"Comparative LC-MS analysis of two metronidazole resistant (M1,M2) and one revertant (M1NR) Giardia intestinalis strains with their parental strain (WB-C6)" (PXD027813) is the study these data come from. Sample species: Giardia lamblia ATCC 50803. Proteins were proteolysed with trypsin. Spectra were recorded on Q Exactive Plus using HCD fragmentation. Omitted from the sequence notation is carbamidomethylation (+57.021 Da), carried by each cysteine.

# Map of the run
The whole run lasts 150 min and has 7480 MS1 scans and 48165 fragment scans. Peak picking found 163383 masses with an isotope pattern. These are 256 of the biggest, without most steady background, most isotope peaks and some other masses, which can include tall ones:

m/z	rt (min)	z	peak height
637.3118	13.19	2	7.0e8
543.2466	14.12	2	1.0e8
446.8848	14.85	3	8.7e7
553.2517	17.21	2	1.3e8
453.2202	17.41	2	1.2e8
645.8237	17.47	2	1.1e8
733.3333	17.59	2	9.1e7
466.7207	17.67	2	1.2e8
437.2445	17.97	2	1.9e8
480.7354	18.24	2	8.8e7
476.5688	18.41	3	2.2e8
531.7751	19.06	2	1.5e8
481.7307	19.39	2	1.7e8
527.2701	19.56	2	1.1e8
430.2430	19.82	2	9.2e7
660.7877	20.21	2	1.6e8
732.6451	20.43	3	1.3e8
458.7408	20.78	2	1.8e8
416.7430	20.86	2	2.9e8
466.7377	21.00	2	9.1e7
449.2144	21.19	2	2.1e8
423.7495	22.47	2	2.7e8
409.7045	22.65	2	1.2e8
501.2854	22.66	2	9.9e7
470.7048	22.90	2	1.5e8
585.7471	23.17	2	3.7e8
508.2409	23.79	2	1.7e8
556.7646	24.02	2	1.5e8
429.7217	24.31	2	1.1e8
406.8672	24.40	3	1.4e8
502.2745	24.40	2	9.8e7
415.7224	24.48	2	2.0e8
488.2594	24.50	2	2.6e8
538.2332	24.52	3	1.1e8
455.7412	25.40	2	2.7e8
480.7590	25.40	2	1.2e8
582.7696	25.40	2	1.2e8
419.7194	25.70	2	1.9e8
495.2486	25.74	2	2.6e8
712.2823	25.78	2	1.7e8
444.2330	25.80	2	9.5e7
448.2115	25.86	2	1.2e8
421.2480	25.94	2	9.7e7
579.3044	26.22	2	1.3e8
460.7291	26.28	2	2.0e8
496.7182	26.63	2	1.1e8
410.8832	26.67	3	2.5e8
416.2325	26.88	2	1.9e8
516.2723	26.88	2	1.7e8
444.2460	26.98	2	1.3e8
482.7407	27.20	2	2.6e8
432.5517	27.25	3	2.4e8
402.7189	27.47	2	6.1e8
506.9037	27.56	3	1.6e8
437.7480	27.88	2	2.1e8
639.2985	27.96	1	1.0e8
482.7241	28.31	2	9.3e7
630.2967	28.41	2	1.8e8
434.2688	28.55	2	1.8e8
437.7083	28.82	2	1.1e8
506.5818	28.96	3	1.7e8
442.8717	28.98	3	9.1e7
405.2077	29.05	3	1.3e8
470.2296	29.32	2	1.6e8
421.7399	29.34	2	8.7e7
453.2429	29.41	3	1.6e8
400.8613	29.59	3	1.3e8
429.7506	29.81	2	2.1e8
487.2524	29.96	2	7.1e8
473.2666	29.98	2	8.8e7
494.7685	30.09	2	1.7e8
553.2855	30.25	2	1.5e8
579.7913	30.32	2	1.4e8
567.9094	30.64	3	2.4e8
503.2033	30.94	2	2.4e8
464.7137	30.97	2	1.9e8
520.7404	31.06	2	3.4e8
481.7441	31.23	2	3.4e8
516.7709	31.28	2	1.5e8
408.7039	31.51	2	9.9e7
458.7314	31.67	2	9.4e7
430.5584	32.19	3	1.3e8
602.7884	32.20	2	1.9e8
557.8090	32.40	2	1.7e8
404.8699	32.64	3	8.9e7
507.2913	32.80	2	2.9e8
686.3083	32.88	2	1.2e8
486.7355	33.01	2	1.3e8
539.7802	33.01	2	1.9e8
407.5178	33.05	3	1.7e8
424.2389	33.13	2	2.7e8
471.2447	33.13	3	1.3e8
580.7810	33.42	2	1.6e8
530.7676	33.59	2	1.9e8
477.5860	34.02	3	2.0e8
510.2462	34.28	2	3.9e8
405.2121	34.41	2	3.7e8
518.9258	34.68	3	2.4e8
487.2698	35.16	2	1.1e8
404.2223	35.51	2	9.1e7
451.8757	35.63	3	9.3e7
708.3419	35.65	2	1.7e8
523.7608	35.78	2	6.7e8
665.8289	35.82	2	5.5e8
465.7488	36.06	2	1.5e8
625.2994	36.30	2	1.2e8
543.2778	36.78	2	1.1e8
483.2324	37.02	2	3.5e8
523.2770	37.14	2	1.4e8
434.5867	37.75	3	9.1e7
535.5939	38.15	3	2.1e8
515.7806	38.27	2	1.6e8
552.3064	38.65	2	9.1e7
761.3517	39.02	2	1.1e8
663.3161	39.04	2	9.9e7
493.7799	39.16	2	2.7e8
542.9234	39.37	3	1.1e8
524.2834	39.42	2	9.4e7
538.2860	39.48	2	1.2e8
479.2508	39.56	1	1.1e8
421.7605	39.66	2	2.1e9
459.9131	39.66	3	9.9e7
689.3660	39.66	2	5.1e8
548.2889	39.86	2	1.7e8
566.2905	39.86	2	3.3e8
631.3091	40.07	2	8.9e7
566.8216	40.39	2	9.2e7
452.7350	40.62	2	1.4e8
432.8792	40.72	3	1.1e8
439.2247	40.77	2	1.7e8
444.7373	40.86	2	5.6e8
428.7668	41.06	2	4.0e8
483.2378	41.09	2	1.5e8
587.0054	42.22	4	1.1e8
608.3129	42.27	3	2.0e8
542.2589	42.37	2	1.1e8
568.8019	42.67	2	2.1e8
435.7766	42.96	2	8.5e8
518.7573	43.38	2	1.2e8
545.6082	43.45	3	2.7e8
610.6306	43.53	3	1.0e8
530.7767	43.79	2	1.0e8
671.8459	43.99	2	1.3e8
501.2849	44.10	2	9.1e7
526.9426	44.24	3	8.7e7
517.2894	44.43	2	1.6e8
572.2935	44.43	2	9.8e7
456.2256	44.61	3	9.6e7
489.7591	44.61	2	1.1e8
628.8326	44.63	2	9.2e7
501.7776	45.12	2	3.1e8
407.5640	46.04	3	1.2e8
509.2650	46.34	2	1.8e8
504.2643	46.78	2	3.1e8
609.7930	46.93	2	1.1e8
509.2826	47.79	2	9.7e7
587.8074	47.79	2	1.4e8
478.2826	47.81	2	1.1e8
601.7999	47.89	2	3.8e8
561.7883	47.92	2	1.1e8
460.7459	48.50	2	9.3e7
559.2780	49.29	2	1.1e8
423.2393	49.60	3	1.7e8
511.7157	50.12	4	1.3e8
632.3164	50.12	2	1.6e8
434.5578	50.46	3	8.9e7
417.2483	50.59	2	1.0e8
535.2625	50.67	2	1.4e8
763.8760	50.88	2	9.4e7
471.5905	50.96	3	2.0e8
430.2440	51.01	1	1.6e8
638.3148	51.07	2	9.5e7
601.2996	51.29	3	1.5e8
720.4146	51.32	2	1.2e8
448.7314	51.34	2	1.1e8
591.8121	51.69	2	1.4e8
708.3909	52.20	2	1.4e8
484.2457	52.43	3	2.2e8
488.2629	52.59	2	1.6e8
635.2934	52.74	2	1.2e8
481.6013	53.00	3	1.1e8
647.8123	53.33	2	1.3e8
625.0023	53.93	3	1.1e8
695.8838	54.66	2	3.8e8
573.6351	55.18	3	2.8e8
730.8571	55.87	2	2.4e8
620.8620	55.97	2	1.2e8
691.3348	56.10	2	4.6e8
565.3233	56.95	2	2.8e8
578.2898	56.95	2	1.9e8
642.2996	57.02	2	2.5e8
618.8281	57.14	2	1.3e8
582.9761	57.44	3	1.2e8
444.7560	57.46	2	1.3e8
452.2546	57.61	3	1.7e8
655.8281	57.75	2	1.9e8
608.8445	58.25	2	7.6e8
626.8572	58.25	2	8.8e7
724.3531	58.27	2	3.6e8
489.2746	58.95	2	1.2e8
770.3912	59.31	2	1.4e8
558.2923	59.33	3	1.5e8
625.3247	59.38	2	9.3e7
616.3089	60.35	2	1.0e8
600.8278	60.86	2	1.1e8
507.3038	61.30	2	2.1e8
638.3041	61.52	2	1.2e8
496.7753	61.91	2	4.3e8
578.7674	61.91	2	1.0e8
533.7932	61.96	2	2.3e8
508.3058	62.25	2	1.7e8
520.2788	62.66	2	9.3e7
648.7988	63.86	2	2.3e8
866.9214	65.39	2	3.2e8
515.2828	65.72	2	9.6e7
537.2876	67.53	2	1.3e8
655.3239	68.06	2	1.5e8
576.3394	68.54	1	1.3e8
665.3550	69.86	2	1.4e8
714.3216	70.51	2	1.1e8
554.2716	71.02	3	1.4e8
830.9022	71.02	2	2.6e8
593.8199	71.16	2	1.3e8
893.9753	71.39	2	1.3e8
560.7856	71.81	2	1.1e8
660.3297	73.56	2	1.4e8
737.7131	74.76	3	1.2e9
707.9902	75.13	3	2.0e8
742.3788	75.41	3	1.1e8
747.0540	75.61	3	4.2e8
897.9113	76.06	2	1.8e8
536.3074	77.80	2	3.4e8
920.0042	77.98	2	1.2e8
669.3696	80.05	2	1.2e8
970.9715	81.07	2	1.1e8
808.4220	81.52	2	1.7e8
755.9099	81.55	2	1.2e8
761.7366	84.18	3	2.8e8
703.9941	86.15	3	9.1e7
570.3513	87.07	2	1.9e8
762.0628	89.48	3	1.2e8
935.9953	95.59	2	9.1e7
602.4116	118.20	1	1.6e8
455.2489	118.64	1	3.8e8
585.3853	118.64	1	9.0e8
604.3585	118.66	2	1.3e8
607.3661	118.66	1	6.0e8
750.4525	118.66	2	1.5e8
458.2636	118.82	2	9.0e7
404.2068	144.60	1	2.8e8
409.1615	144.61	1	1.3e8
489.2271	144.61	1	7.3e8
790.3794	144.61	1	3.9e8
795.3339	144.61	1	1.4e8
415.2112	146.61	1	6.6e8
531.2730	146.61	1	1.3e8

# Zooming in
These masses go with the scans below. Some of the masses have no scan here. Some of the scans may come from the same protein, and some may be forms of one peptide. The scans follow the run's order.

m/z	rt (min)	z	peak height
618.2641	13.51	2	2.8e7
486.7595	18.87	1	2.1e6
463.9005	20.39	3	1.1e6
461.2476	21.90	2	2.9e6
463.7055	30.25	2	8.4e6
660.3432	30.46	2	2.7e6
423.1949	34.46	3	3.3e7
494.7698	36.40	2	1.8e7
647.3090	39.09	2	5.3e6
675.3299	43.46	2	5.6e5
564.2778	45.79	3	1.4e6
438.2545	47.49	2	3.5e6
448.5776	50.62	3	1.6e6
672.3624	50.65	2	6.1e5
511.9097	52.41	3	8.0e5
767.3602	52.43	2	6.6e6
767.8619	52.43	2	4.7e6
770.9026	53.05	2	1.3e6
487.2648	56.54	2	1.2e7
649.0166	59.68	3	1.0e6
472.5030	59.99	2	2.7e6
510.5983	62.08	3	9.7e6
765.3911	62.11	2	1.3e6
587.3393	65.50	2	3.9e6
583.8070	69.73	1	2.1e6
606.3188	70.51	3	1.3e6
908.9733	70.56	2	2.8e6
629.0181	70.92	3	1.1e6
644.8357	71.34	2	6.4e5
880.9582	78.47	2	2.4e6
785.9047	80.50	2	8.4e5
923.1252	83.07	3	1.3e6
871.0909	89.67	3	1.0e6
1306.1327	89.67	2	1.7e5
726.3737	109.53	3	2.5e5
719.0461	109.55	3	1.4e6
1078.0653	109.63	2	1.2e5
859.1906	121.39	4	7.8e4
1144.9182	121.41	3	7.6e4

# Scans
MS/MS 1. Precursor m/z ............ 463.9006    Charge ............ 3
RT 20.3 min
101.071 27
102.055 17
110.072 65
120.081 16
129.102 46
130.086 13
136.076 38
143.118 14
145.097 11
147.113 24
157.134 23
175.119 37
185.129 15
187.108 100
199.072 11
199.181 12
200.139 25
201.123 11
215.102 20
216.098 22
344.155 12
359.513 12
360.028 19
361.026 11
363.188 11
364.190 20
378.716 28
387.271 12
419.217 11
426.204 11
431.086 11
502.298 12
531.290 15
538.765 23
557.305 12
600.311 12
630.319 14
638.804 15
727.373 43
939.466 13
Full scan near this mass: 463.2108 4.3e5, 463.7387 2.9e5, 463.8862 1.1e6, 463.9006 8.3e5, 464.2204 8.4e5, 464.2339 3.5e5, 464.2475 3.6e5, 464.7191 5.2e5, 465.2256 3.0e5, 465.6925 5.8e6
Sequence: IAEHANDHDVLR, 99%
Annotated peaks: y1 = 175.119, y3 = 387.271, y4 = 502.298, y8 = 939.466, y9²⁺ = 538.765, y9³⁺ = 359.513, y11²⁺ = 638.804, b2 = 185.129, y7-NH3²⁺ = 426.204, a2 = 157.134, imm E = 102.055, imm H = 110.072

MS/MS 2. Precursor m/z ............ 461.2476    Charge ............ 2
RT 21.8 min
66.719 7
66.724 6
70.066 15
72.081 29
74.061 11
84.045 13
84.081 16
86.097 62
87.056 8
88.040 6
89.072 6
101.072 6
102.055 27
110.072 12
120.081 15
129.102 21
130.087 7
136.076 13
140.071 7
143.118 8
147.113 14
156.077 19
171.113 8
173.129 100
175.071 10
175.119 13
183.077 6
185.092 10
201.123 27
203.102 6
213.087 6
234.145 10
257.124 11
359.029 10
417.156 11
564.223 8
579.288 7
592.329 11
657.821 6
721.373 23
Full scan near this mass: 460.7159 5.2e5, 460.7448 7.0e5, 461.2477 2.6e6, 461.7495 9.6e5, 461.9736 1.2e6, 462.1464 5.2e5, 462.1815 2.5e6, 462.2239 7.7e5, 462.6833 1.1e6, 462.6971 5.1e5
Sequence: SLESTAVSK, 90% or SLESITGSK, 10%
The fragments do not clearly separate these candidates.
Annotated peaks (first sequence): y1 = 147.113, y2 = 234.145, y6 = 592.329, y7 = 721.373, b2 = 201.123, y1-H2O = 129.102, y1-NH3 = 130.087, a2 = 173.129, internal AV-CO = 143.118, internal AV = 171.113, imm V = 72.081, imm T = 74.061, imm E-H2O = 84.045, imm K-NH3 = 84.081, imm L/I = 86.097, imm E = 102.055

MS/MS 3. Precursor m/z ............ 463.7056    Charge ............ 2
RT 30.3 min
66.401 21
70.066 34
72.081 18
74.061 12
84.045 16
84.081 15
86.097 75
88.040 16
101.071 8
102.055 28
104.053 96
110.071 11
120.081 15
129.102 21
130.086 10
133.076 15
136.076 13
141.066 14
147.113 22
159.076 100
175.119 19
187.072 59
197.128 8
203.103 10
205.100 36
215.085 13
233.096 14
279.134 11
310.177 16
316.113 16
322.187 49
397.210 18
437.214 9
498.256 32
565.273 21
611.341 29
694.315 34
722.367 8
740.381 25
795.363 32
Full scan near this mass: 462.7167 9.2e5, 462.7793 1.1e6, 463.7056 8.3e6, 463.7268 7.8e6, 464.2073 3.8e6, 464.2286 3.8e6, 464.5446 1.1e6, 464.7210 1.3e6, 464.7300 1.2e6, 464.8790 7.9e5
Sequence: MTEQDFR, 99%
Annotated peaks: y1 = 175.119, y2 = 322.187, y3 = 437.214, y4 = 565.273, y5 = 694.315, y6 = 795.363, b2 = 233.096, b2-H2O = 215.085, a2 = 205.100, imm T = 74.061, imm E-H2O = 84.045, imm D = 88.040, imm Q = 101.071, imm E = 102.055, imm M = 104.053, imm F = 120.081
Probable second peptide in the scan: DAEITSYK, charge 2, m/z 463.73; its peaks: y1 = 147.113, b2 = 187.072, y2 = 310.177, b3 = 316.113, y3 = 397.210, y4 = 498.256, y5 = 611.341, y6 = 740.381

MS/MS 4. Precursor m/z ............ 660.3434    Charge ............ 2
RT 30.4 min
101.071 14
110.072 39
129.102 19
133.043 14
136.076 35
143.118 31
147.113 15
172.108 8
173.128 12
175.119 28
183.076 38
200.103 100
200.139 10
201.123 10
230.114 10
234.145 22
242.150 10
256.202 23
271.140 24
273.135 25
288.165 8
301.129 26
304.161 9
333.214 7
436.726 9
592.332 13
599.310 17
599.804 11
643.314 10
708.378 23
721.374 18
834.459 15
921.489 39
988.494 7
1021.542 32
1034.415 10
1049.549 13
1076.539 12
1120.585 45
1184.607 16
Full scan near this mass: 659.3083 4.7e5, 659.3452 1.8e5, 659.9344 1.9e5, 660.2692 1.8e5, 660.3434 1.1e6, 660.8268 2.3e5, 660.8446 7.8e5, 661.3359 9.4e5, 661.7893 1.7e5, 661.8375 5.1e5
Against scan 2, the neutral mass is about 398.19 Da heavier. Shared peaks include scan 2's y1, y2, y6 and y7. Shifted by that mass: that scan's b2 to 599.310 (b6 here).
Sequence: AQAQSLESTAVSK, 99%
Annotated peaks: y1 = 147.113, y2 = 234.145, y3 = 333.214, y6 = 592.332, y7 = 721.374, y8 = 834.459, y9 = 921.489, y10 = 1049.549, y11 = 1120.585, b2 = 200.103, b3 = 271.140, b6 = 599.310, y1-H2O = 129.102, b2-NH3 = 183.076, a2 = 172.108, internal SL-CO = 173.128, internal SL = 201.123, imm Q = 101.071

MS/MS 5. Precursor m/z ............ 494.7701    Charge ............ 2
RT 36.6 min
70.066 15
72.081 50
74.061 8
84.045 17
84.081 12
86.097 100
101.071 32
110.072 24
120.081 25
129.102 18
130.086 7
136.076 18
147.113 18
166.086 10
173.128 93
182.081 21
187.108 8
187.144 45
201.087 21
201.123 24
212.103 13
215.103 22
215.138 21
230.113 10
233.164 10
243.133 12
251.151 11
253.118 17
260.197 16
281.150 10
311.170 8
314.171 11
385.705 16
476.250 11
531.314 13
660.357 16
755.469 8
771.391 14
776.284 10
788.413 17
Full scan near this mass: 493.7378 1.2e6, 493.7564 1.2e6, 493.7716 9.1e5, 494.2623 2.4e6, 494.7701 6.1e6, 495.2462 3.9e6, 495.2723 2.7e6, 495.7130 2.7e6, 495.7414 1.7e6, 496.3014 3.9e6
Sequence: SLQEAAELK, 99%
Annotated peaks: y1 = 147.113, y2 = 260.197, y5 = 531.314, y6 = 660.357, y7 = 788.413, b2 = 201.123, y1-H2O = 129.102, y1-NH3 = 130.086, y7-NH3 = 771.391, y7-H2O²⁺ = 385.705, b3-H2O = 311.170, a2 = 173.128, internal EA = 201.087, internal EL-CO = 215.138, internal EL = 243.133, internal AEL = 314.171, imm E-H2O = 84.045, imm K-NH3 = 84.081, imm L/I = 86.097, imm Q = 101.071

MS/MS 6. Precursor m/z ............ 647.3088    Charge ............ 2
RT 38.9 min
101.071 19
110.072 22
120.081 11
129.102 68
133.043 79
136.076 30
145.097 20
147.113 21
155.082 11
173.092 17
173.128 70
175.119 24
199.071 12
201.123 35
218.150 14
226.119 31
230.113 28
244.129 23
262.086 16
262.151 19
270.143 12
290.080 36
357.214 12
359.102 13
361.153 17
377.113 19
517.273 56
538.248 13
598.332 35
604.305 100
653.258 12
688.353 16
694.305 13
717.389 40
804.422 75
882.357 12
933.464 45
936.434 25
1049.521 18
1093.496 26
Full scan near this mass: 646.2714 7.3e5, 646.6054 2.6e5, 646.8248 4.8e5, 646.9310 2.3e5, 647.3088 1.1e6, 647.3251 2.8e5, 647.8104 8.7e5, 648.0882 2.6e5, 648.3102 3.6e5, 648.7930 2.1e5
Sequence: SLCESISPSASR, 99%
Annotated peaks: y1 = 175.119, y2 = 262.151, y5 = 517.273, y6 = 604.305, y7 = 717.389, y8 = 804.422, y9 = 933.464, y10 = 1093.496, b2 = 201.123, b3 = 361.153, y10-H2O²⁺ = 538.248, a2 = 173.128, internal CE-CO = 262.086, internal CE = 290.080, internal CES-H2O = 359.102, internal CES = 377.113, imm C(cam) = 133.043

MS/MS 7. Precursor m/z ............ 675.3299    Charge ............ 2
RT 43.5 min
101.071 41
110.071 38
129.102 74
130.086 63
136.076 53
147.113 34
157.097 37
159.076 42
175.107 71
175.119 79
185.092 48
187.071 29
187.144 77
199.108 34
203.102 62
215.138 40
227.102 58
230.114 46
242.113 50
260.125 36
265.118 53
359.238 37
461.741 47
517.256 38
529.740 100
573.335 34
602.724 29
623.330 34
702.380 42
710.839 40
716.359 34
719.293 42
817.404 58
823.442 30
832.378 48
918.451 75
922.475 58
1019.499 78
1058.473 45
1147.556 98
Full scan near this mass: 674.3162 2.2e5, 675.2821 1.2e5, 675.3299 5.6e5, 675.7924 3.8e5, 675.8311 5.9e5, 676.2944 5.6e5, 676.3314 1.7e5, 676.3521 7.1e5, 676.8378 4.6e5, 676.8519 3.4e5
Sequence: TTGATTDEVDALR, 99%
Annotated peaks: y1 = 175.119, y3 = 359.238, y5 = 573.335, y6 = 702.380, y7 = 817.404, y8 = 918.451, y9 = 1019.499, y11 = 1147.556, b2 = 203.102, b3 = 260.125, b2-H2O = 185.092, b3-H2O = 242.113, a2 = 175.107, internal TGA = 230.114

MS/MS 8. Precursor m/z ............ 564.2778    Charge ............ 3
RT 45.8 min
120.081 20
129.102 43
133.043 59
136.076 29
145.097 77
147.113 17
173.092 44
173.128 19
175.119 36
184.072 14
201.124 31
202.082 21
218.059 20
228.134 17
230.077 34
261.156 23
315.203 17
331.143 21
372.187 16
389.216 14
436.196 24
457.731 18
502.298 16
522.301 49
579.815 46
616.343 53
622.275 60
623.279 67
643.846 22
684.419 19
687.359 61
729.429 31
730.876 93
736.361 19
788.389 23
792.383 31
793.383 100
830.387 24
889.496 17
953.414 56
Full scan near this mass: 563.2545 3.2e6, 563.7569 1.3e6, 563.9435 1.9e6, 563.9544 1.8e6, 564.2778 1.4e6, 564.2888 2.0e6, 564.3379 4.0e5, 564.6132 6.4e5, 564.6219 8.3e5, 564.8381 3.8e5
Sequence: NDSSQDTAALNELRR selected as M+1, 99%
Annotated peaks: y1 = 175.119, y9²⁺ = 522.301, y10²⁺ = 579.815, y11²⁺ = 643.846, y12²⁺ = 687.359, y13²⁺ = 730.876, y14²⁺ = 788.389, b2 = 230.077, a2 = 202.082

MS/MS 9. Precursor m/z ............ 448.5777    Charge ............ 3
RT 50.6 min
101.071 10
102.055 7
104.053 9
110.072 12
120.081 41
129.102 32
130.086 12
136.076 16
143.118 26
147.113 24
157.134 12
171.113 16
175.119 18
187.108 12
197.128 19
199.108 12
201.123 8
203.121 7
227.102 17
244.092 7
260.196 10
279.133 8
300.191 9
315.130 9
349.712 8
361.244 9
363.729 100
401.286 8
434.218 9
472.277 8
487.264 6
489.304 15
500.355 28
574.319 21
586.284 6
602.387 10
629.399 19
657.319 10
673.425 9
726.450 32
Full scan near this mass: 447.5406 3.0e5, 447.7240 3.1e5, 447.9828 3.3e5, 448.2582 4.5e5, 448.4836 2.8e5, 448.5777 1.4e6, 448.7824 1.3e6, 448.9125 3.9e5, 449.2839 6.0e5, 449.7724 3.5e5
Sequence: NKEVDALNEALK, 90%
Annotated peaks: y1 = 147.113, y2 = 260.196, y5 = 574.319, b5 = 586.284, b6 = 657.319, y1-H2O = 129.102, y1-NH3 = 130.086, b8-NH3²⁺ = 434.218, imm E = 102.055

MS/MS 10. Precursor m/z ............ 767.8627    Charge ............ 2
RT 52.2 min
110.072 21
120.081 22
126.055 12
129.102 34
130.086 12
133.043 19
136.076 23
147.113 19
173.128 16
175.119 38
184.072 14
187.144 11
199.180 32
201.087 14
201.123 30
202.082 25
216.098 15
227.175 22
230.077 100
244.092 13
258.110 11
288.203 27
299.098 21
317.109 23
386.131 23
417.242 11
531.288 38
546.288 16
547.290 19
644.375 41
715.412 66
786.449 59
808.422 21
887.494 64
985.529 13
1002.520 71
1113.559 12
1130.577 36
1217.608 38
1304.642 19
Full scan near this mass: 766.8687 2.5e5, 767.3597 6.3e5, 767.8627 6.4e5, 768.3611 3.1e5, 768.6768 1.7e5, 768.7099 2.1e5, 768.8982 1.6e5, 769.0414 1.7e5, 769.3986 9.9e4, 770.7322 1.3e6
Sequence: NDSSQDTAALNELR selected as M+1, 99%
Annotated peaks: y1 = 175.119, y2 = 288.203, y3 = 417.242, y4 = 531.288, y5 = 644.375, y6 = 715.412, y7 = 786.449, y8 = 887.494, y9 = 1002.520, y10 = 1130.577, y11 = 1217.608, y12 = 1304.642, b2 = 230.077, b3 = 317.109, y10-NH3 = 1113.559, b3-H2O = 299.098, b4-H2O = 386.131, a2 = 202.082, internal SQ = 216.098, internal QD = 244.092

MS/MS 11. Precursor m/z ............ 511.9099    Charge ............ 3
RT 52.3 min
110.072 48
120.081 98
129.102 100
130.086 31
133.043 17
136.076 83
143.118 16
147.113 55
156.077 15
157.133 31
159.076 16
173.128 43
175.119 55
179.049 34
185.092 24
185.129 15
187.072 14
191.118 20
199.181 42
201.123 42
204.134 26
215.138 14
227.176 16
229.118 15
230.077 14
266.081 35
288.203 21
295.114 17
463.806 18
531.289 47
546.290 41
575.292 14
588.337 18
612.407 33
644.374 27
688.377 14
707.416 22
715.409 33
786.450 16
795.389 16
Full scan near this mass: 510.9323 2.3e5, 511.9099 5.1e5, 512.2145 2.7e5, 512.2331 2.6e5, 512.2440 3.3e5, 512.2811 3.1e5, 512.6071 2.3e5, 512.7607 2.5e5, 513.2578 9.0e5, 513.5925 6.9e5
Sequence: NDSSQDTAALNELR, 99%
Annotated peaks: y1 = 175.119, y2 = 288.203, y4 = 531.289, y5 = 644.374, y6 = 715.409, y7 = 786.450, b2 = 230.077

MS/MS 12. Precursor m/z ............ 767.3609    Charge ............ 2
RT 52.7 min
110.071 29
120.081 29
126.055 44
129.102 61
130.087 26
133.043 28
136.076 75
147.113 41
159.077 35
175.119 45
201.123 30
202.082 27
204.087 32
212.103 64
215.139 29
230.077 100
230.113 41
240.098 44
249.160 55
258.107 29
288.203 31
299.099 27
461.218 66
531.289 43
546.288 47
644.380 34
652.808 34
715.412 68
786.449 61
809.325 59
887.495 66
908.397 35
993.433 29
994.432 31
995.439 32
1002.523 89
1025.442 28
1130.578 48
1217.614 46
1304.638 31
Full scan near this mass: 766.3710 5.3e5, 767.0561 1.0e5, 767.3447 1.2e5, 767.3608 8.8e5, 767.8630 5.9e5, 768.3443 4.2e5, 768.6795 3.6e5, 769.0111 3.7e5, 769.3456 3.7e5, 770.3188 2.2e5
Same neutral mass as scan 11, in a different charge state and at about the same time. Shared peaks include scan 11's b2, y1, y2, y4, y5, y6 and y7.
Sequence: NDSSQDTAALNELR, 99%
Annotated peaks: y1 = 175.119, y2 = 288.203, y4 = 531.289, y5 = 644.380, y6 = 715.412, y7 = 786.449, y8 = 887.495, y9 = 1002.523, y10 = 1130.578, y11 = 1217.614, y12 = 1304.638, b2 = 230.077, b3-H2O = 299.099, a2 = 202.082

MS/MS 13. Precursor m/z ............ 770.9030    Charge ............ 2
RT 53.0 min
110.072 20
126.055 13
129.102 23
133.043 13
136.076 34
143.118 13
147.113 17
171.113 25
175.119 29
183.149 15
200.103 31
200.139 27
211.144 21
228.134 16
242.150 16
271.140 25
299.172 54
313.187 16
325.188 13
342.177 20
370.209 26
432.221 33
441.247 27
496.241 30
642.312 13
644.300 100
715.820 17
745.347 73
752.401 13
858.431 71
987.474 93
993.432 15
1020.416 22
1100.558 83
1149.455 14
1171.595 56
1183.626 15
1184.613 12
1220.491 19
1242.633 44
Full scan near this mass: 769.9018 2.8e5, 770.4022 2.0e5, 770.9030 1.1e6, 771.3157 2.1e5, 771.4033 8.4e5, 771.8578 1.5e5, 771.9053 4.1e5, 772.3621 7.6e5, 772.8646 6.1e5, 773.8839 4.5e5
Sequence: VAQAALELTPDQER, 99%
Annotated peaks: y1 = 175.119, y3 = 432.221, y5 = 644.300, y6 = 745.347, y7 = 858.431, y8 = 987.474, y9 = 1100.558, y10 = 1171.595, y11 = 1242.633, b2 = 171.113, b3 = 299.172, b4 = 370.209, b5 = 441.247, a2 = 143.118, internal AQ = 200.103, internal AQA = 271.140, internal AQAA = 342.177

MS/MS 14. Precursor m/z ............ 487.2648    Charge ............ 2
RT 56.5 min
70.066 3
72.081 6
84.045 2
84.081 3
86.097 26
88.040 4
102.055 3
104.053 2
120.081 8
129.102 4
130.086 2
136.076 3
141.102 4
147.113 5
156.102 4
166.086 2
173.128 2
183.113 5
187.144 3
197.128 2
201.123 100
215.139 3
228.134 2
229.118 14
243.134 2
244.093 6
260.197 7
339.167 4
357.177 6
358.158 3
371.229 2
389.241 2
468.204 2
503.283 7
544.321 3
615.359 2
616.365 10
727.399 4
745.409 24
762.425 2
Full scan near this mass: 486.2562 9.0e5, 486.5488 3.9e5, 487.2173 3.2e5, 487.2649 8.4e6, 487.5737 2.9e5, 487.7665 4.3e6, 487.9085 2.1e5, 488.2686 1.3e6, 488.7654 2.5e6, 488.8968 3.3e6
Sequence: DIEINELK, 99%
Annotated peaks: y1 = 147.113, y2 = 260.197, y3 = 389.241, y4 = 503.283, y5 = 616.365, y6 = 745.409, b2 = 229.118, b3 = 358.158, y1-H2O = 129.102, y1-NH3 = 130.086, y3-H2O = 371.229, y6-H2O = 727.399, a1 = 88.040, a2 = 201.123, internal IE-CO = 215.139, internal IN = 228.134, internal IE = 243.134, internal NE = 244.093, internal EIN-H2O = 339.167, internal EIN = 357.177, imm E-H2O = 84.045, imm K-NH3 = 84.081, imm L/I = 86.097, imm E = 102.055

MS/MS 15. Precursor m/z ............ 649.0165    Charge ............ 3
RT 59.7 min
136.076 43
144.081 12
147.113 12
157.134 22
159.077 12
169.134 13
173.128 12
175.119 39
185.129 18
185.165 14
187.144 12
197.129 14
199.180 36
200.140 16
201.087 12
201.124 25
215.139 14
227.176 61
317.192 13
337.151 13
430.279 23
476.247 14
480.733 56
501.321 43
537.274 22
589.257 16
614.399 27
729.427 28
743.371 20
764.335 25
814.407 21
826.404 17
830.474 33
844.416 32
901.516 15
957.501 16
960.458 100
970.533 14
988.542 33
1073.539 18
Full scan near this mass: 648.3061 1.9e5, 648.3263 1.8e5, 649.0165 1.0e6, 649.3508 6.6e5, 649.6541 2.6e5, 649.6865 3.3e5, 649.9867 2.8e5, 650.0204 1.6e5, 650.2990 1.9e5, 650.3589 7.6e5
Sequence: KGVASNADTLSATDIAIAAR, 99%
Annotated peaks: y1 = 175.119, y3 = 317.192, y4 = 430.279, y5 = 501.321, y6 = 614.399, y7 = 729.427, y8 = 830.474, y9 = 901.516, y10 = 988.542, b8 = 743.371, b9 = 844.416, b10 = 957.501, y10-H2O = 970.533, b9-H2O = 826.404

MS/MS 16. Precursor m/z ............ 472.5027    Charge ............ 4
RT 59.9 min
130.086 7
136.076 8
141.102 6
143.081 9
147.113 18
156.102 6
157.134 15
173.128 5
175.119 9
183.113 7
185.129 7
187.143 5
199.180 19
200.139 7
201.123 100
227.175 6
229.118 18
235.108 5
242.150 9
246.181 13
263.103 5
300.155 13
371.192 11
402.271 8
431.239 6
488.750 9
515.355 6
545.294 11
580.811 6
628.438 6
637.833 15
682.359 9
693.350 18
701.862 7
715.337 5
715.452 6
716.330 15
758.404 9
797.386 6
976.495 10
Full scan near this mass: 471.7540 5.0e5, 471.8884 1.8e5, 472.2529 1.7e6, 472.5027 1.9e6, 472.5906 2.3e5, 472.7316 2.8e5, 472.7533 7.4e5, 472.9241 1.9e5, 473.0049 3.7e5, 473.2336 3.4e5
Sequence: DIAALQNAIDDKDKEVK selected as M+1, 99%
Annotated peaks: y1 = 147.113, y2 = 246.181, y7²⁺ = 431.239, y8 = 976.495, y8²⁺ = 488.750, y9²⁺ = 545.294, y10²⁺ = 580.811, y11²⁺ = 637.833, y12²⁺ = 701.862, y13²⁺ = 758.404, b2 = 229.118, b3 = 300.155, b4 = 371.192, y1-NH3 = 130.086, y12-NH3²⁺ = 693.350, a2 = 201.123, internal AA = 143.081, internal IA-CO = 157.134, internal IA = 185.129, internal LQ = 242.150

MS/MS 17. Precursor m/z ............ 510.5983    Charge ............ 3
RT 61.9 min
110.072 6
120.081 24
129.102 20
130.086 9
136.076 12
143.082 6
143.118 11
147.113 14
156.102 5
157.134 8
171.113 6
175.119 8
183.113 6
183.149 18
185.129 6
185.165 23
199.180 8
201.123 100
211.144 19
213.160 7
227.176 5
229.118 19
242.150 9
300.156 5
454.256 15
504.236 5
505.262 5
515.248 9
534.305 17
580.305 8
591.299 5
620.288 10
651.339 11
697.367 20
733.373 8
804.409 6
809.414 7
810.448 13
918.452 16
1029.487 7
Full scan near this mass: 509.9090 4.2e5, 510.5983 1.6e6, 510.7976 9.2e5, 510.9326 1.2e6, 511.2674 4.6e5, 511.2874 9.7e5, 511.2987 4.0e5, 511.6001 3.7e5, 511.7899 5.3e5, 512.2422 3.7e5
Sequence: DIAALQNAIDDKDK, 99%
Annotated peaks: y1 = 147.113, y4 = 505.262, y5 = 620.288, y6 = 733.373, y7 = 804.409, y8 = 918.452, y10²⁺ = 580.305, y12²⁺ = 651.339, b2 = 229.118, b3 = 300.156, y1-H2O = 129.102, y1-NH3 = 130.086, y9-NH3 = 1029.487, y9-NH3²⁺ = 515.248, a2 = 201.123, internal AA = 143.082, internal IA-CO = 157.134, internal IA = 185.129, internal LQ = 242.150

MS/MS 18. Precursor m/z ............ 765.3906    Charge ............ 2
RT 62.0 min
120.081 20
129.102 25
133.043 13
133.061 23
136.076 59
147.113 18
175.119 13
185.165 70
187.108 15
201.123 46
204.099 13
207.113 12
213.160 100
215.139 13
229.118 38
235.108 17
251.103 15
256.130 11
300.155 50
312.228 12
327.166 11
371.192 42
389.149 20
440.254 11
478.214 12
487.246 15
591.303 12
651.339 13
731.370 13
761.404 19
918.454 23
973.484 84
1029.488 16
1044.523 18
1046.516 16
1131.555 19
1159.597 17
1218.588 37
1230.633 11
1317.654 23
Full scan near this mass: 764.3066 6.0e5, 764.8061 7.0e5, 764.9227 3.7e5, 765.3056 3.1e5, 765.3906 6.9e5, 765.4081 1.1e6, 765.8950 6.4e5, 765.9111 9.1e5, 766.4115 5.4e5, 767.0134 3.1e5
The same neutral mass as scan 17, at another charge and at about the same time. Shared peaks include scan 17's b2, b3, y1, y8 and y12²⁺.
Sequence: DIAALQNAIDDKDK, 90%
Annotated peaks: y1 = 147.113, y8 = 918.454, y9 = 1046.516, y10 = 1159.597, y11 = 1230.633, y12²⁺ = 651.339, b2 = 229.118, b3 = 300.155, b4 = 371.192, y1-H2O = 129.102, y4-H2O = 487.246, y9-NH3 = 1029.488, a2 = 201.123

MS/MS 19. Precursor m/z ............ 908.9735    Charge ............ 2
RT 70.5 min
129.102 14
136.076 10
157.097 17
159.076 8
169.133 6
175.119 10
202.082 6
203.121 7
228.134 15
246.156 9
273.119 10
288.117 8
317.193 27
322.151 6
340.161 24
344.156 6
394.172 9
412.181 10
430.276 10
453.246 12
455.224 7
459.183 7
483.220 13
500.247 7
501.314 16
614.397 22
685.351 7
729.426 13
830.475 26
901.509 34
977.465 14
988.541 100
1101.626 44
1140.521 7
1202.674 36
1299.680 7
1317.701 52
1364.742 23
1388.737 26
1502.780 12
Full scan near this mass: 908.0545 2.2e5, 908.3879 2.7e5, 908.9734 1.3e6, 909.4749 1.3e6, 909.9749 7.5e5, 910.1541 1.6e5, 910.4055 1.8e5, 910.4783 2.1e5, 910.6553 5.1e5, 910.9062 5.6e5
Against scan 15, this peptide measures about 128.10 Da lighter. Recurring here: that scan's y3, y4, y5, y6, y7, y8, y9 and y10.
Sequence: GVASNADTLSATDIAIAAR, 99%
Annotated peaks: y1 = 175.119, y2 = 246.156, y3 = 317.193, y4 = 430.276, y5 = 501.314, y6 = 614.397, y7 = 729.426, y8 = 830.475, y9 = 901.509, y10 = 988.541, y11 = 1101.626, y12 = 1202.674, y13 = 1317.701, y14 = 1388.737, y15 = 1502.780, b2 = 157.097, b3 = 228.134, b6 = 500.247, y13-H2O = 1299.680, b5-NH3 = 412.181, b6-NH3 = 483.220, a2 = 129.102, internal AS = 159.076, internal SN = 202.082, internal ASN = 273.119, internal ADT = 288.117, internal ASNA = 344.156

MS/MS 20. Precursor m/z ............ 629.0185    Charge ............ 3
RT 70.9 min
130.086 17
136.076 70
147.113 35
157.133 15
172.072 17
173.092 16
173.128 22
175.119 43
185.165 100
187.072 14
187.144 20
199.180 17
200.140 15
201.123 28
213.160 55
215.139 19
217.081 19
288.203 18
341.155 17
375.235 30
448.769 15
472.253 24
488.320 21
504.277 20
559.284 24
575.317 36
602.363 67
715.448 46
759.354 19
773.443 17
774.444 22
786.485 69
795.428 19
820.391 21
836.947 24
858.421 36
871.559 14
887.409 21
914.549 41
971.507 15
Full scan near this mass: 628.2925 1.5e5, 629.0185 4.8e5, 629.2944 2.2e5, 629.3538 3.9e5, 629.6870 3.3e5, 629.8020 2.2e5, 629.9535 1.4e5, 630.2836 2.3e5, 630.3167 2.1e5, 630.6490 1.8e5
Sequence: IVASKDDEIQALNISLR, 99%
Annotated peaks: y1 = 175.119, y2 = 288.203, y3 = 375.235, y4 = 488.320, y5 = 602.363, y6 = 715.448, y7 = 786.485, y8 = 914.549, y15²⁺ = 836.947, b2 = 213.160, b8 = 858.421, b9 = 971.507, y8-H2O²⁺ = 448.769, a2 = 185.165, internal IS-CO = 173.128, internal IS = 201.123

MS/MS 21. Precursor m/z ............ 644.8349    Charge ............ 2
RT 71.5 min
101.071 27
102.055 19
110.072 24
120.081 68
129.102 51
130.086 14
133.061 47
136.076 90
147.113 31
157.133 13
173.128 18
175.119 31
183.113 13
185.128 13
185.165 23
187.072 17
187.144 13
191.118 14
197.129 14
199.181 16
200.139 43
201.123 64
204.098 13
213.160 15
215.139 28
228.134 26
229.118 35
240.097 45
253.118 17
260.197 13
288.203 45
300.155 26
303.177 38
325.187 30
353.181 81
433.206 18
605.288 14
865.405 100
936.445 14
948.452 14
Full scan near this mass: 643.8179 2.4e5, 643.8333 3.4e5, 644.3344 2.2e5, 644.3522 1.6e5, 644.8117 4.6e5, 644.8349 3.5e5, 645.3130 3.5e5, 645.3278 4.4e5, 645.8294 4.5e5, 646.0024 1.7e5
Sequence: unidentified

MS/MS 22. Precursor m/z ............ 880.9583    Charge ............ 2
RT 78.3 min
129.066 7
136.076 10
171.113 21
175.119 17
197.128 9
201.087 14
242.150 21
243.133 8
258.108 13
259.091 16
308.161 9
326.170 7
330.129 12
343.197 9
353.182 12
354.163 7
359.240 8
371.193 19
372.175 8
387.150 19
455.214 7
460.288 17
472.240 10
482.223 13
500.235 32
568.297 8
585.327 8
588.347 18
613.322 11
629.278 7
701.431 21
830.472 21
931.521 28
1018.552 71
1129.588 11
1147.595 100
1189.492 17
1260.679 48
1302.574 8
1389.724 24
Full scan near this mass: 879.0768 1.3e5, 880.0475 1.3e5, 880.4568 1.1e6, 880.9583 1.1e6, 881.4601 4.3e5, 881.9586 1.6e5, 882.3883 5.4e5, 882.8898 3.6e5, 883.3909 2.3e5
Sequence: LGAEEIESTELQTALR selected as M+1, 99%
Annotated peaks: y1 = 175.119, y3 = 359.240, y4 = 460.288, y5 = 588.347, y6 = 701.431, y7 = 830.472, y8 = 931.521, y9 = 1018.552, y10 = 1147.595, y11 = 1260.679, y12 = 1389.724, b2 = 171.113, b3 = 242.150, b4 = 371.193, b5 = 500.235, b6 = 613.322, y10-H2O = 1129.588, b4-H2O = 353.182, b5-H2O = 482.223, a4 = 343.197, a5 = 472.240, a6 = 585.327, internal GA = 129.066, internal AE = 201.087, internal EI = 243.133, internal GAE = 258.108, internal EE = 259.091, internal AEE = 330.129, internal EEI-H2O = 354.163, internal EEI = 372.175, internal GAEE = 387.150

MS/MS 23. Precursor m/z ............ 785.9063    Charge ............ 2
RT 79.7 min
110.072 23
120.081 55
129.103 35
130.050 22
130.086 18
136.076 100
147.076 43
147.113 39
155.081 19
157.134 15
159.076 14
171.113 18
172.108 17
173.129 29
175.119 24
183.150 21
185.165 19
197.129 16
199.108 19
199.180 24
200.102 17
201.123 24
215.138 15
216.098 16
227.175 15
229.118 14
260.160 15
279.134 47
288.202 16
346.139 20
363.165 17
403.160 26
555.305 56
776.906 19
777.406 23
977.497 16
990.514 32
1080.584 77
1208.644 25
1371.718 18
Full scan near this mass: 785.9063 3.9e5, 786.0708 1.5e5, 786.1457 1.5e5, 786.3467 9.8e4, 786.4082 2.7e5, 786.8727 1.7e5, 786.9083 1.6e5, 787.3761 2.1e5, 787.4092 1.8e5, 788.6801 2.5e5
Sequence: QAYGAPTDVLPPWR, 90%
Annotated peaks: y1 = 175.119, y4 = 555.305, y9 = 1080.584, y11 = 1208.644, y12 = 1371.718, b2 = 200.102, b3 = 363.165, b3-NH3 = 346.139, b4-NH3 = 403.160, a2 = 172.108, precursor-H2O²⁺ = 776.906, internal PT-CO = 171.113, internal PT = 199.108, imm Y = 136.076, precursor-H2O²⁺ M+1 = 777.406

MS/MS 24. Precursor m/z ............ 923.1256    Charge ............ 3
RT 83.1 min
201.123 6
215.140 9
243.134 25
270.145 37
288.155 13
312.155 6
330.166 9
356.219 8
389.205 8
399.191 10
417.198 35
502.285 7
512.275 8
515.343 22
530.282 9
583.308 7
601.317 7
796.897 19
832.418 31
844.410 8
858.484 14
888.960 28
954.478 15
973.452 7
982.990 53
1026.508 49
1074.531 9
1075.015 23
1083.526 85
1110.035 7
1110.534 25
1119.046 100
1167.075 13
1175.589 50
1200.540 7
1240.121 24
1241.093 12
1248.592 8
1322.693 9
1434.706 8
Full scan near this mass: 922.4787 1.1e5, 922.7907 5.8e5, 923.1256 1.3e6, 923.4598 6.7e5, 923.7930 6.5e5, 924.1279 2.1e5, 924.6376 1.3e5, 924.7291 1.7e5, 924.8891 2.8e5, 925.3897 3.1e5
Sequence: SSLELANSGMLASTTGATTDEVDALRR selected as M+1, 98%
Annotated peaks: y4 = 515.343, y7 = 858.484, y15²⁺ = 796.897, y16²⁺ = 832.418, y17²⁺ = 888.960, y18²⁺ = 954.478, y19²⁺ = 982.990, y20²⁺ = 1026.508, y21²⁺ = 1083.526, y22²⁺ = 1119.046, y24²⁺ = 1240.121, b3 = 288.155, b4 = 417.198, b5 = 530.282, b6 = 601.317, y6-H2O²⁺ = 356.219, y21-H2O²⁺ = 1074.531, y21-NH3²⁺ = 1075.015, y22-H2O²⁺ = 1110.035, y22-NH3²⁺ = 1110.534, y23-NH3²⁺ = 1167.075, b3-H2O = 270.145, b4-H2O = 399.191, b5-H2O = 512.275, b6-H2O = 583.308, a4 = 389.205, a5 = 502.285, internal SL = 201.123, internal LE-CO = 215.140, internal LE = 243.134, internal SLE-H2O = 312.155, internal SLE = 330.166

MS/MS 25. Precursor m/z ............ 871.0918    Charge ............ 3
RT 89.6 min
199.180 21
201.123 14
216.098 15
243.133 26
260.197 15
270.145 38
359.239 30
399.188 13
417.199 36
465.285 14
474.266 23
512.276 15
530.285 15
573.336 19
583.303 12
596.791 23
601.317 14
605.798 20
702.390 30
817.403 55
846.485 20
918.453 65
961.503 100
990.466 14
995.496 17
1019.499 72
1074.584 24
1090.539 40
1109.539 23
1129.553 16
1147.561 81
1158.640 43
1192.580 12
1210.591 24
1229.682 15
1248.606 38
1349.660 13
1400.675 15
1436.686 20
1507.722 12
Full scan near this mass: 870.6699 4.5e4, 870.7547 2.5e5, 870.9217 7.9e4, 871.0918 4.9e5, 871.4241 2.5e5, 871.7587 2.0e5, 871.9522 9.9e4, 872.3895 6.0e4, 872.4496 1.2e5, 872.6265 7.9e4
Sequence: SSLELANSGMLASTTGATTDEVDALR selected as M+1, 99%
Annotated peaks: y3 = 359.239, y4 = 474.266, y5 = 573.336, y6 = 702.390, y7 = 817.403, y8 = 918.453, y9 = 1019.499, y10 = 1090.539, y11 = 1147.561, y12 = 1248.606, y13 = 1349.660, y14 = 1436.686, y15 = 1507.722, b4 = 417.199, b5 = 530.285, b6 = 601.317, b10 = 990.466, y11-H2O = 1129.553, b3-H2O = 270.145, b4-H2O = 399.188, b5-H2O = 512.276, b6-H2O = 583.303, internal SL = 201.123, internal LE = 243.133

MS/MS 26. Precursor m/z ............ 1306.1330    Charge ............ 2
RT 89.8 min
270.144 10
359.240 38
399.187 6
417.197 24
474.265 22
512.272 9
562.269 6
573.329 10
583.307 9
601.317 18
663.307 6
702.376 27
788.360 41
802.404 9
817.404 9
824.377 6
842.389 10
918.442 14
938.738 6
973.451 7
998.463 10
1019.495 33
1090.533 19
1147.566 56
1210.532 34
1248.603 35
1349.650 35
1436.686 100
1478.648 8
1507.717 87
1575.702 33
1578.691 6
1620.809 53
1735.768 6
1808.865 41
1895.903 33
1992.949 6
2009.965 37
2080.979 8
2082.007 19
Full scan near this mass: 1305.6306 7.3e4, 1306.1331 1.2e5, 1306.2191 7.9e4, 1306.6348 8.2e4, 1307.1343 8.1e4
Sequence: SSLELANSGMLASTTGATTDEVDALR selected as M+1, 99%
Annotated peaks: y3 = 359.240, y4 = 474.265, y5 = 573.329, y6 = 702.376, y7 = 817.404, y8 = 918.442, y9 = 1019.495, y10 = 1090.533, y11 = 1147.566, y12 = 1248.603, y13 = 1349.650, y14 = 1436.686, y15 = 1507.717, y16 = 1620.809, y18 = 1808.865, y19 = 1895.903, y21 = 2080.979, b4 = 417.197, b6 = 601.317, b3-H2O = 270.144, b4-H2O = 399.187, b5-H2O = 512.272, b6-H2O = 583.307, b9-NH3 = 842.389

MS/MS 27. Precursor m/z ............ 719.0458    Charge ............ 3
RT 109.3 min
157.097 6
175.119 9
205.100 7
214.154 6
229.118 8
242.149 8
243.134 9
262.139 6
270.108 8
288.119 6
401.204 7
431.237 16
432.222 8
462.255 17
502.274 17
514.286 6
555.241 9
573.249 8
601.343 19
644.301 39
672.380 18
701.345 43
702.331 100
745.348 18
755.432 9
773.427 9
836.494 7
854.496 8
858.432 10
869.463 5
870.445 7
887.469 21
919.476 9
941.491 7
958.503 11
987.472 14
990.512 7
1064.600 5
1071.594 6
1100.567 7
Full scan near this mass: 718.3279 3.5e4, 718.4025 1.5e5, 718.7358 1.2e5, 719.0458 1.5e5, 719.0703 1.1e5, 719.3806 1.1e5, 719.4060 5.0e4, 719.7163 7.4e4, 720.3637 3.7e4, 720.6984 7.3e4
Compared with scan 13, the neutral mass is about 614.32 Da heavier. Shared peaks include scan 13's y1, y3, y5, y6, y7, y8 and y9.
Sequence: ASELLTVAQAALELTPDQER, 99%
Annotated peaks: y1 = 175.119, y3 = 432.222, y5 = 644.301, y6 = 745.348, y7 = 858.432, y8 = 987.472, y9 = 1100.567, b3 = 288.119, b4 = 401.204, b5 = 514.286, y16-NH3²⁺ = 869.463, y18-NH3²⁺ = 990.512, b3-H2O = 270.108
Probable second peptide in the scan: QLVTELAVVELANTAVAGAQR, charge 3, m/z 718.40; its peaks: b2 = 242.149, y4 = 431.237, y5 = 502.274, y6 = 601.343, y7 = 672.380, b7 = 755.432, y8 = 773.427, b8 = 854.496, y9 = 887.469, y10 = 958.503, y11 = 1071.594

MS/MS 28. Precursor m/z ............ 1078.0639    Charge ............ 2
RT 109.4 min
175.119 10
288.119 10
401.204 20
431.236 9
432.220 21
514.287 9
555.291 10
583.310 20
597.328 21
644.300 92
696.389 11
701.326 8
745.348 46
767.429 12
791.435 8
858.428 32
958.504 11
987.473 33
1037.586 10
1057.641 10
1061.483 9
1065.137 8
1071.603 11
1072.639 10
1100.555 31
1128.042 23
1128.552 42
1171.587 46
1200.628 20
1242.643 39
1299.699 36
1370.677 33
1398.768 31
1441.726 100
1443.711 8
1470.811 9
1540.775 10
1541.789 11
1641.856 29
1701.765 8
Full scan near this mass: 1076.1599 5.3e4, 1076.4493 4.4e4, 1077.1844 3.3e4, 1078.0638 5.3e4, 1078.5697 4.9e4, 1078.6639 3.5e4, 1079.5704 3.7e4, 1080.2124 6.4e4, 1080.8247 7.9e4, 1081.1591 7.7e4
Same neutral mass as scan 27, at another charge and at about the same time. Shared peaks include scan 27's b5, y1, y3, y5, y6, y7, y8 and y9.
Sequence: ASELLTVAQAALELTPDQER, 99%
Annotated peaks: y1 = 175.119, y3 = 432.220, y5 = 644.300, y6 = 745.348, y7 = 858.428, y8 = 987.473, y9 = 1100.555, y10 = 1171.587, y11 = 1242.643, y12 = 1370.677, y13 = 1441.726, y15 = 1641.856, b3 = 288.119, b4 = 401.204, b5 = 514.287, b6-H2O = 597.328, b7-H2O = 696.389, b8-H2O = 767.429

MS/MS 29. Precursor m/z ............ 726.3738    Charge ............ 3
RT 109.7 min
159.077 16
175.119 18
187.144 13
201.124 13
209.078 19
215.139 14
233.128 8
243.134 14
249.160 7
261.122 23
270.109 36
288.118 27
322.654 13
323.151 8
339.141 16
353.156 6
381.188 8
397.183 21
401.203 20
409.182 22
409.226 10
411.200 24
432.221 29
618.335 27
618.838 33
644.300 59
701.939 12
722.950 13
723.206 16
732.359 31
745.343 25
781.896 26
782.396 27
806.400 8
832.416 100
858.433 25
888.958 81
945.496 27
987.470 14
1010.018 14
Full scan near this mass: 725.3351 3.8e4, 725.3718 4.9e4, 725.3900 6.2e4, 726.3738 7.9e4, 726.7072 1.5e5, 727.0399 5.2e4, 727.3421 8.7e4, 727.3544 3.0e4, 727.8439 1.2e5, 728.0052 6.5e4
Against scan 27, this peptide measures about 21.98 Da heavier. The peaks in common include scan 27's b3, b4, y1, y3, y5, y6 and y7.
Sequence: ASELLTVAQAALELTPDQER with a sodium ion in place of a proton (+21.982 Da); the site is not settled, 90%
Annotated peaks: y1 = 175.119, y3 = 432.221, y5 = 644.300, y5²⁺ = 322.654, y6 = 745.343, y7 = 858.433, y13²⁺ = 732.359, y14²⁺ = 781.896, y15²⁺ = 832.416, y16²⁺ = 888.958, y17²⁺ = 945.496, y18²⁺ = 1010.018, b2 = 159.077, b3 = 288.118, b4 = 401.203, b3-H2O = 270.109, internal LT-CO = 187.144, internal TV = 201.124, internal LT = 215.139, internal EL = 243.134, y14²⁺ M+1 = 782.396

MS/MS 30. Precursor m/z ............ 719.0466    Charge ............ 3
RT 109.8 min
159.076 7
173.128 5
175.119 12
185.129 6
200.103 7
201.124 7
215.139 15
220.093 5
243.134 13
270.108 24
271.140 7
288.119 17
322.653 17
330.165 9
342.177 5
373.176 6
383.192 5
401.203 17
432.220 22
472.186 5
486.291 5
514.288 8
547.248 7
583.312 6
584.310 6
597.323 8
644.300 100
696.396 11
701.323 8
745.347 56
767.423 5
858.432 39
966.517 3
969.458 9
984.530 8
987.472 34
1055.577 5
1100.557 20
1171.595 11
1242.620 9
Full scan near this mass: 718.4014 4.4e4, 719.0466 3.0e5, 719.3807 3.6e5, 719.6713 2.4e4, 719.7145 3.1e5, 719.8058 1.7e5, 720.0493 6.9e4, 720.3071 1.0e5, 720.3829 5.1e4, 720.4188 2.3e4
The same precursor as scan 27. Recurring here: scan 27's b5, y1, y3, y5, y6, y7, y8 and y9.
Sequence: ASELLTVAQAALELTPDQER, 99%
Annotated peaks: y1 = 175.119, y3 = 432.220, y4 = 547.248, y5 = 644.300, y5²⁺ = 322.653, y6 = 745.347, y6²⁺ = 373.176, y7 = 858.432, y8 = 987.472, y9 = 1100.557, y10 = 1171.595, b2 = 159.076, b3 = 288.119, b4 = 401.203, b5 = 514.288, b10 = 984.530, b11 = 1055.577, y8-H2O = 969.458, b3-H2O = 270.108, b4-H2O = 383.192, b6-H2O = 597.323, b7-H2O = 696.396, b8-H2O = 767.423, b10-H2O = 966.517, a5 = 486.291, internal TV-CO = 173.128, internal AL = 185.129, internal AQ = 200.103, internal TV = 201.124, internal LT = 215.139, internal EL = 243.134, internal AQA = 271.140, internal SEL = 330.165, internal AQAA = 342.177

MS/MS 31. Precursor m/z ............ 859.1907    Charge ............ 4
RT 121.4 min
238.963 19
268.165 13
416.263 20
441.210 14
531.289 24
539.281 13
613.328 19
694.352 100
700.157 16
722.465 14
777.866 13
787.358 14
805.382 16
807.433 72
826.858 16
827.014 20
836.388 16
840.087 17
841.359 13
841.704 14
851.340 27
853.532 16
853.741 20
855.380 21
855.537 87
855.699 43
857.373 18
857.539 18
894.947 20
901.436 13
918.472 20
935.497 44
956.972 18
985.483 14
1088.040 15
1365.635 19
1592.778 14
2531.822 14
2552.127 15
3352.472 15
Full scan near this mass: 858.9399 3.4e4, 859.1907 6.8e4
Sequence: MTSELATAIIGIQSNLPVAGVDDEAQLYDLQR selected as M+2, 90%
Annotated peaks: y3 = 416.263, y4 = 531.289, y5 = 694.352, y6 = 807.433, y7 = 935.497, y11 = 1365.635, y14 = 1592.778, y16²⁺ = 894.947, b8 = 805.382, b9 = 918.472, b8-H2O = 787.358, internal PVA = 268.165, internal PVAGVD = 539.281

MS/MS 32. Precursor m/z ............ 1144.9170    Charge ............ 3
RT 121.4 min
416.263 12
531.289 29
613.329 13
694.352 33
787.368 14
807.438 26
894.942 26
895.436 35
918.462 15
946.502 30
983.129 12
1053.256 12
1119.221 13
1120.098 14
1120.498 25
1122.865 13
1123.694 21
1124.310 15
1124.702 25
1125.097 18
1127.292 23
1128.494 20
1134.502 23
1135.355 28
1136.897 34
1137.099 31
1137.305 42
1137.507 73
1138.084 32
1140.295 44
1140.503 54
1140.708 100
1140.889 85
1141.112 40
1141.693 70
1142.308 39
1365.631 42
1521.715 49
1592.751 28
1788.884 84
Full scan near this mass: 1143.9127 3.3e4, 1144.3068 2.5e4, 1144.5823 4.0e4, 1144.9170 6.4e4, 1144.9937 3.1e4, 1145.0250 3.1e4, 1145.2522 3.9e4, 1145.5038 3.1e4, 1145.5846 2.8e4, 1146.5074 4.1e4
Sequence: MTSELATAIIGIQSNLPVAGVDDEAQLYDLQR selected as M+1, 90%
Annotated peaks: y3 = 416.263, y4 = 531.289, y5 = 694.352, y6 = 807.438, y11 = 1365.631, y13 = 1521.715, y14 = 1592.751, y16 = 1788.884, y16²⁺ = 894.942, b9 = 918.462, b8-H2O = 787.368, y16²⁺ M+1 = 895.436

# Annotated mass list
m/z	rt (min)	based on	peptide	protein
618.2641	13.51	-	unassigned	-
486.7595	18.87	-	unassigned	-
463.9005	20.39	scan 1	IAEHANDHDVLR	Coiled-coil protein (A0A644F1V6)
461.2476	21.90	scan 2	SLESTAVSK	Coiled-coil protein (A0A644F1V6)
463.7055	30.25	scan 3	MTEQDFR	Coiled-coil protein (A0A644F1V6)
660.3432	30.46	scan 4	AQAQSLESTAVSK	Coiled-coil protein (A0A644F1V6)
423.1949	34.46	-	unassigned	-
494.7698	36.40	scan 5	SLQEAAELK	Coiled-coil protein (A0A644F1V6)
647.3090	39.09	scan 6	SLCESISPSASR	Coiled-coil protein (A0A644F1V6)
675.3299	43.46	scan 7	TTGATTDEVDALR	Coiled-coil protein (A0A644F1V6)
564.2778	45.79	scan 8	NDSSQDTAALNELRR selected as M+1	Coiled-coil protein (A0A644F1V6)
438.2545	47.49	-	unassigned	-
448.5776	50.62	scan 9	NKEVDALNEALK	Coiled-coil protein (A0A644F1V6)
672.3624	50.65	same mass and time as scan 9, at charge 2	NKEVDALNEALK	Coiled-coil protein (A0A644F1V6)
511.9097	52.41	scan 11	NDSSQDTAALNELR	Coiled-coil protein (A0A644F1V6)
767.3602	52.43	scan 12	NDSSQDTAALNELR	Coiled-coil protein (A0A644F1V6)
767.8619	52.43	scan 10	NDSSQDTAALNELR selected as M+1	Coiled-coil protein (A0A644F1V6)
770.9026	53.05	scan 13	VAQAALELTPDQER	Coiled-coil protein (A0A644F1V6)
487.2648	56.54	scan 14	DIEINELK	Coiled-coil protein (A0A644F1V6)
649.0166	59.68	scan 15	KGVASNADTLSATDIAIAAR	Coiled-coil protein (A0A644F1V6)
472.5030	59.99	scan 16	DIAALQNAIDDKDKEVK selected as M+1	Coiled-coil protein (A0A644F1V6)
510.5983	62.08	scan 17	DIAALQNAIDDKDK	Coiled-coil protein (A0A644F1V6)
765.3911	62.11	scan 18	DIAALQNAIDDKDK	Coiled-coil protein (A0A644F1V6)
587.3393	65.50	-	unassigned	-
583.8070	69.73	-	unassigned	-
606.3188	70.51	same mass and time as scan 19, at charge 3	GVASNADTLSATDIAIAAR	Coiled-coil protein (A0A644F1V6)
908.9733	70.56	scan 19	GVASNADTLSATDIAIAAR	Coiled-coil protein (A0A644F1V6)
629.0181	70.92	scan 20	IVASKDDEIQALNISLR	Coiled-coil protein (A0A644F1V6)
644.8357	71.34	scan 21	unassigned	-
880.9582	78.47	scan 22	LGAEEIESTELQTALR selected as M+1	Coiled-coil protein (A0A644F1V6)
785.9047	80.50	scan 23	QAYGAPTDVLPPWR	Coiled-coil protein (A0A644F1V6)
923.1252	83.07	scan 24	SSLELANSGMLASTTGATTDEVDALRR selected as M+1	Coiled-coil protein (A0A644F1V6)
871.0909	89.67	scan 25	SSLELANSGMLASTTGATTDEVDALR selected as M+1	Coiled-coil protein (A0A644F1V6)
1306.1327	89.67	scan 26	SSLELANSGMLASTTGATTDEVDALR selected as M+1	Coiled-coil protein (A0A644F1V6)
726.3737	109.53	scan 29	ASELLTVAQAALELTPDQER plus a sodium ion in place of a proton (+21.982 Da), site not determined	Coiled-coil protein (A0A644F1V6)
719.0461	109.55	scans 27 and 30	ASELLTVAQAALELTPDQER	Coiled-coil protein (A0A644F1V6)
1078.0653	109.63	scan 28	ASELLTVAQAALELTPDQER	Coiled-coil protein (A0A644F1V6)
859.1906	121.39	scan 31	MTSELATAIIGIQSNLPVAGVDDEAQLYDLQR selected as M+2	Coiled-coil protein (A0A644F1V6)
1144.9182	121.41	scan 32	MTSELATAIIGIQSNLPVAGVDDEAQLYDLQR selected as M+1	Coiled-coil protein (A0A644F1V6)

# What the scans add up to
- Scans 1, 2, 3, 4, 5, 6, 7, 8, 9, 10, 11, 12, 13, 14, 15, 16, 17, 18, 19, 20, 22, 23, 24, 25, 26, 27, 28, 29, 30, 31 and 32: 23 peptides of Coiled-coil protein (GL50803_00113677, A0A644F1V6). These scans cover residues 33-52, 80-91, 177-189, 193-208, 273-331, 335-380, 415-435, 443-454 and 488-539 of its 3226 residues.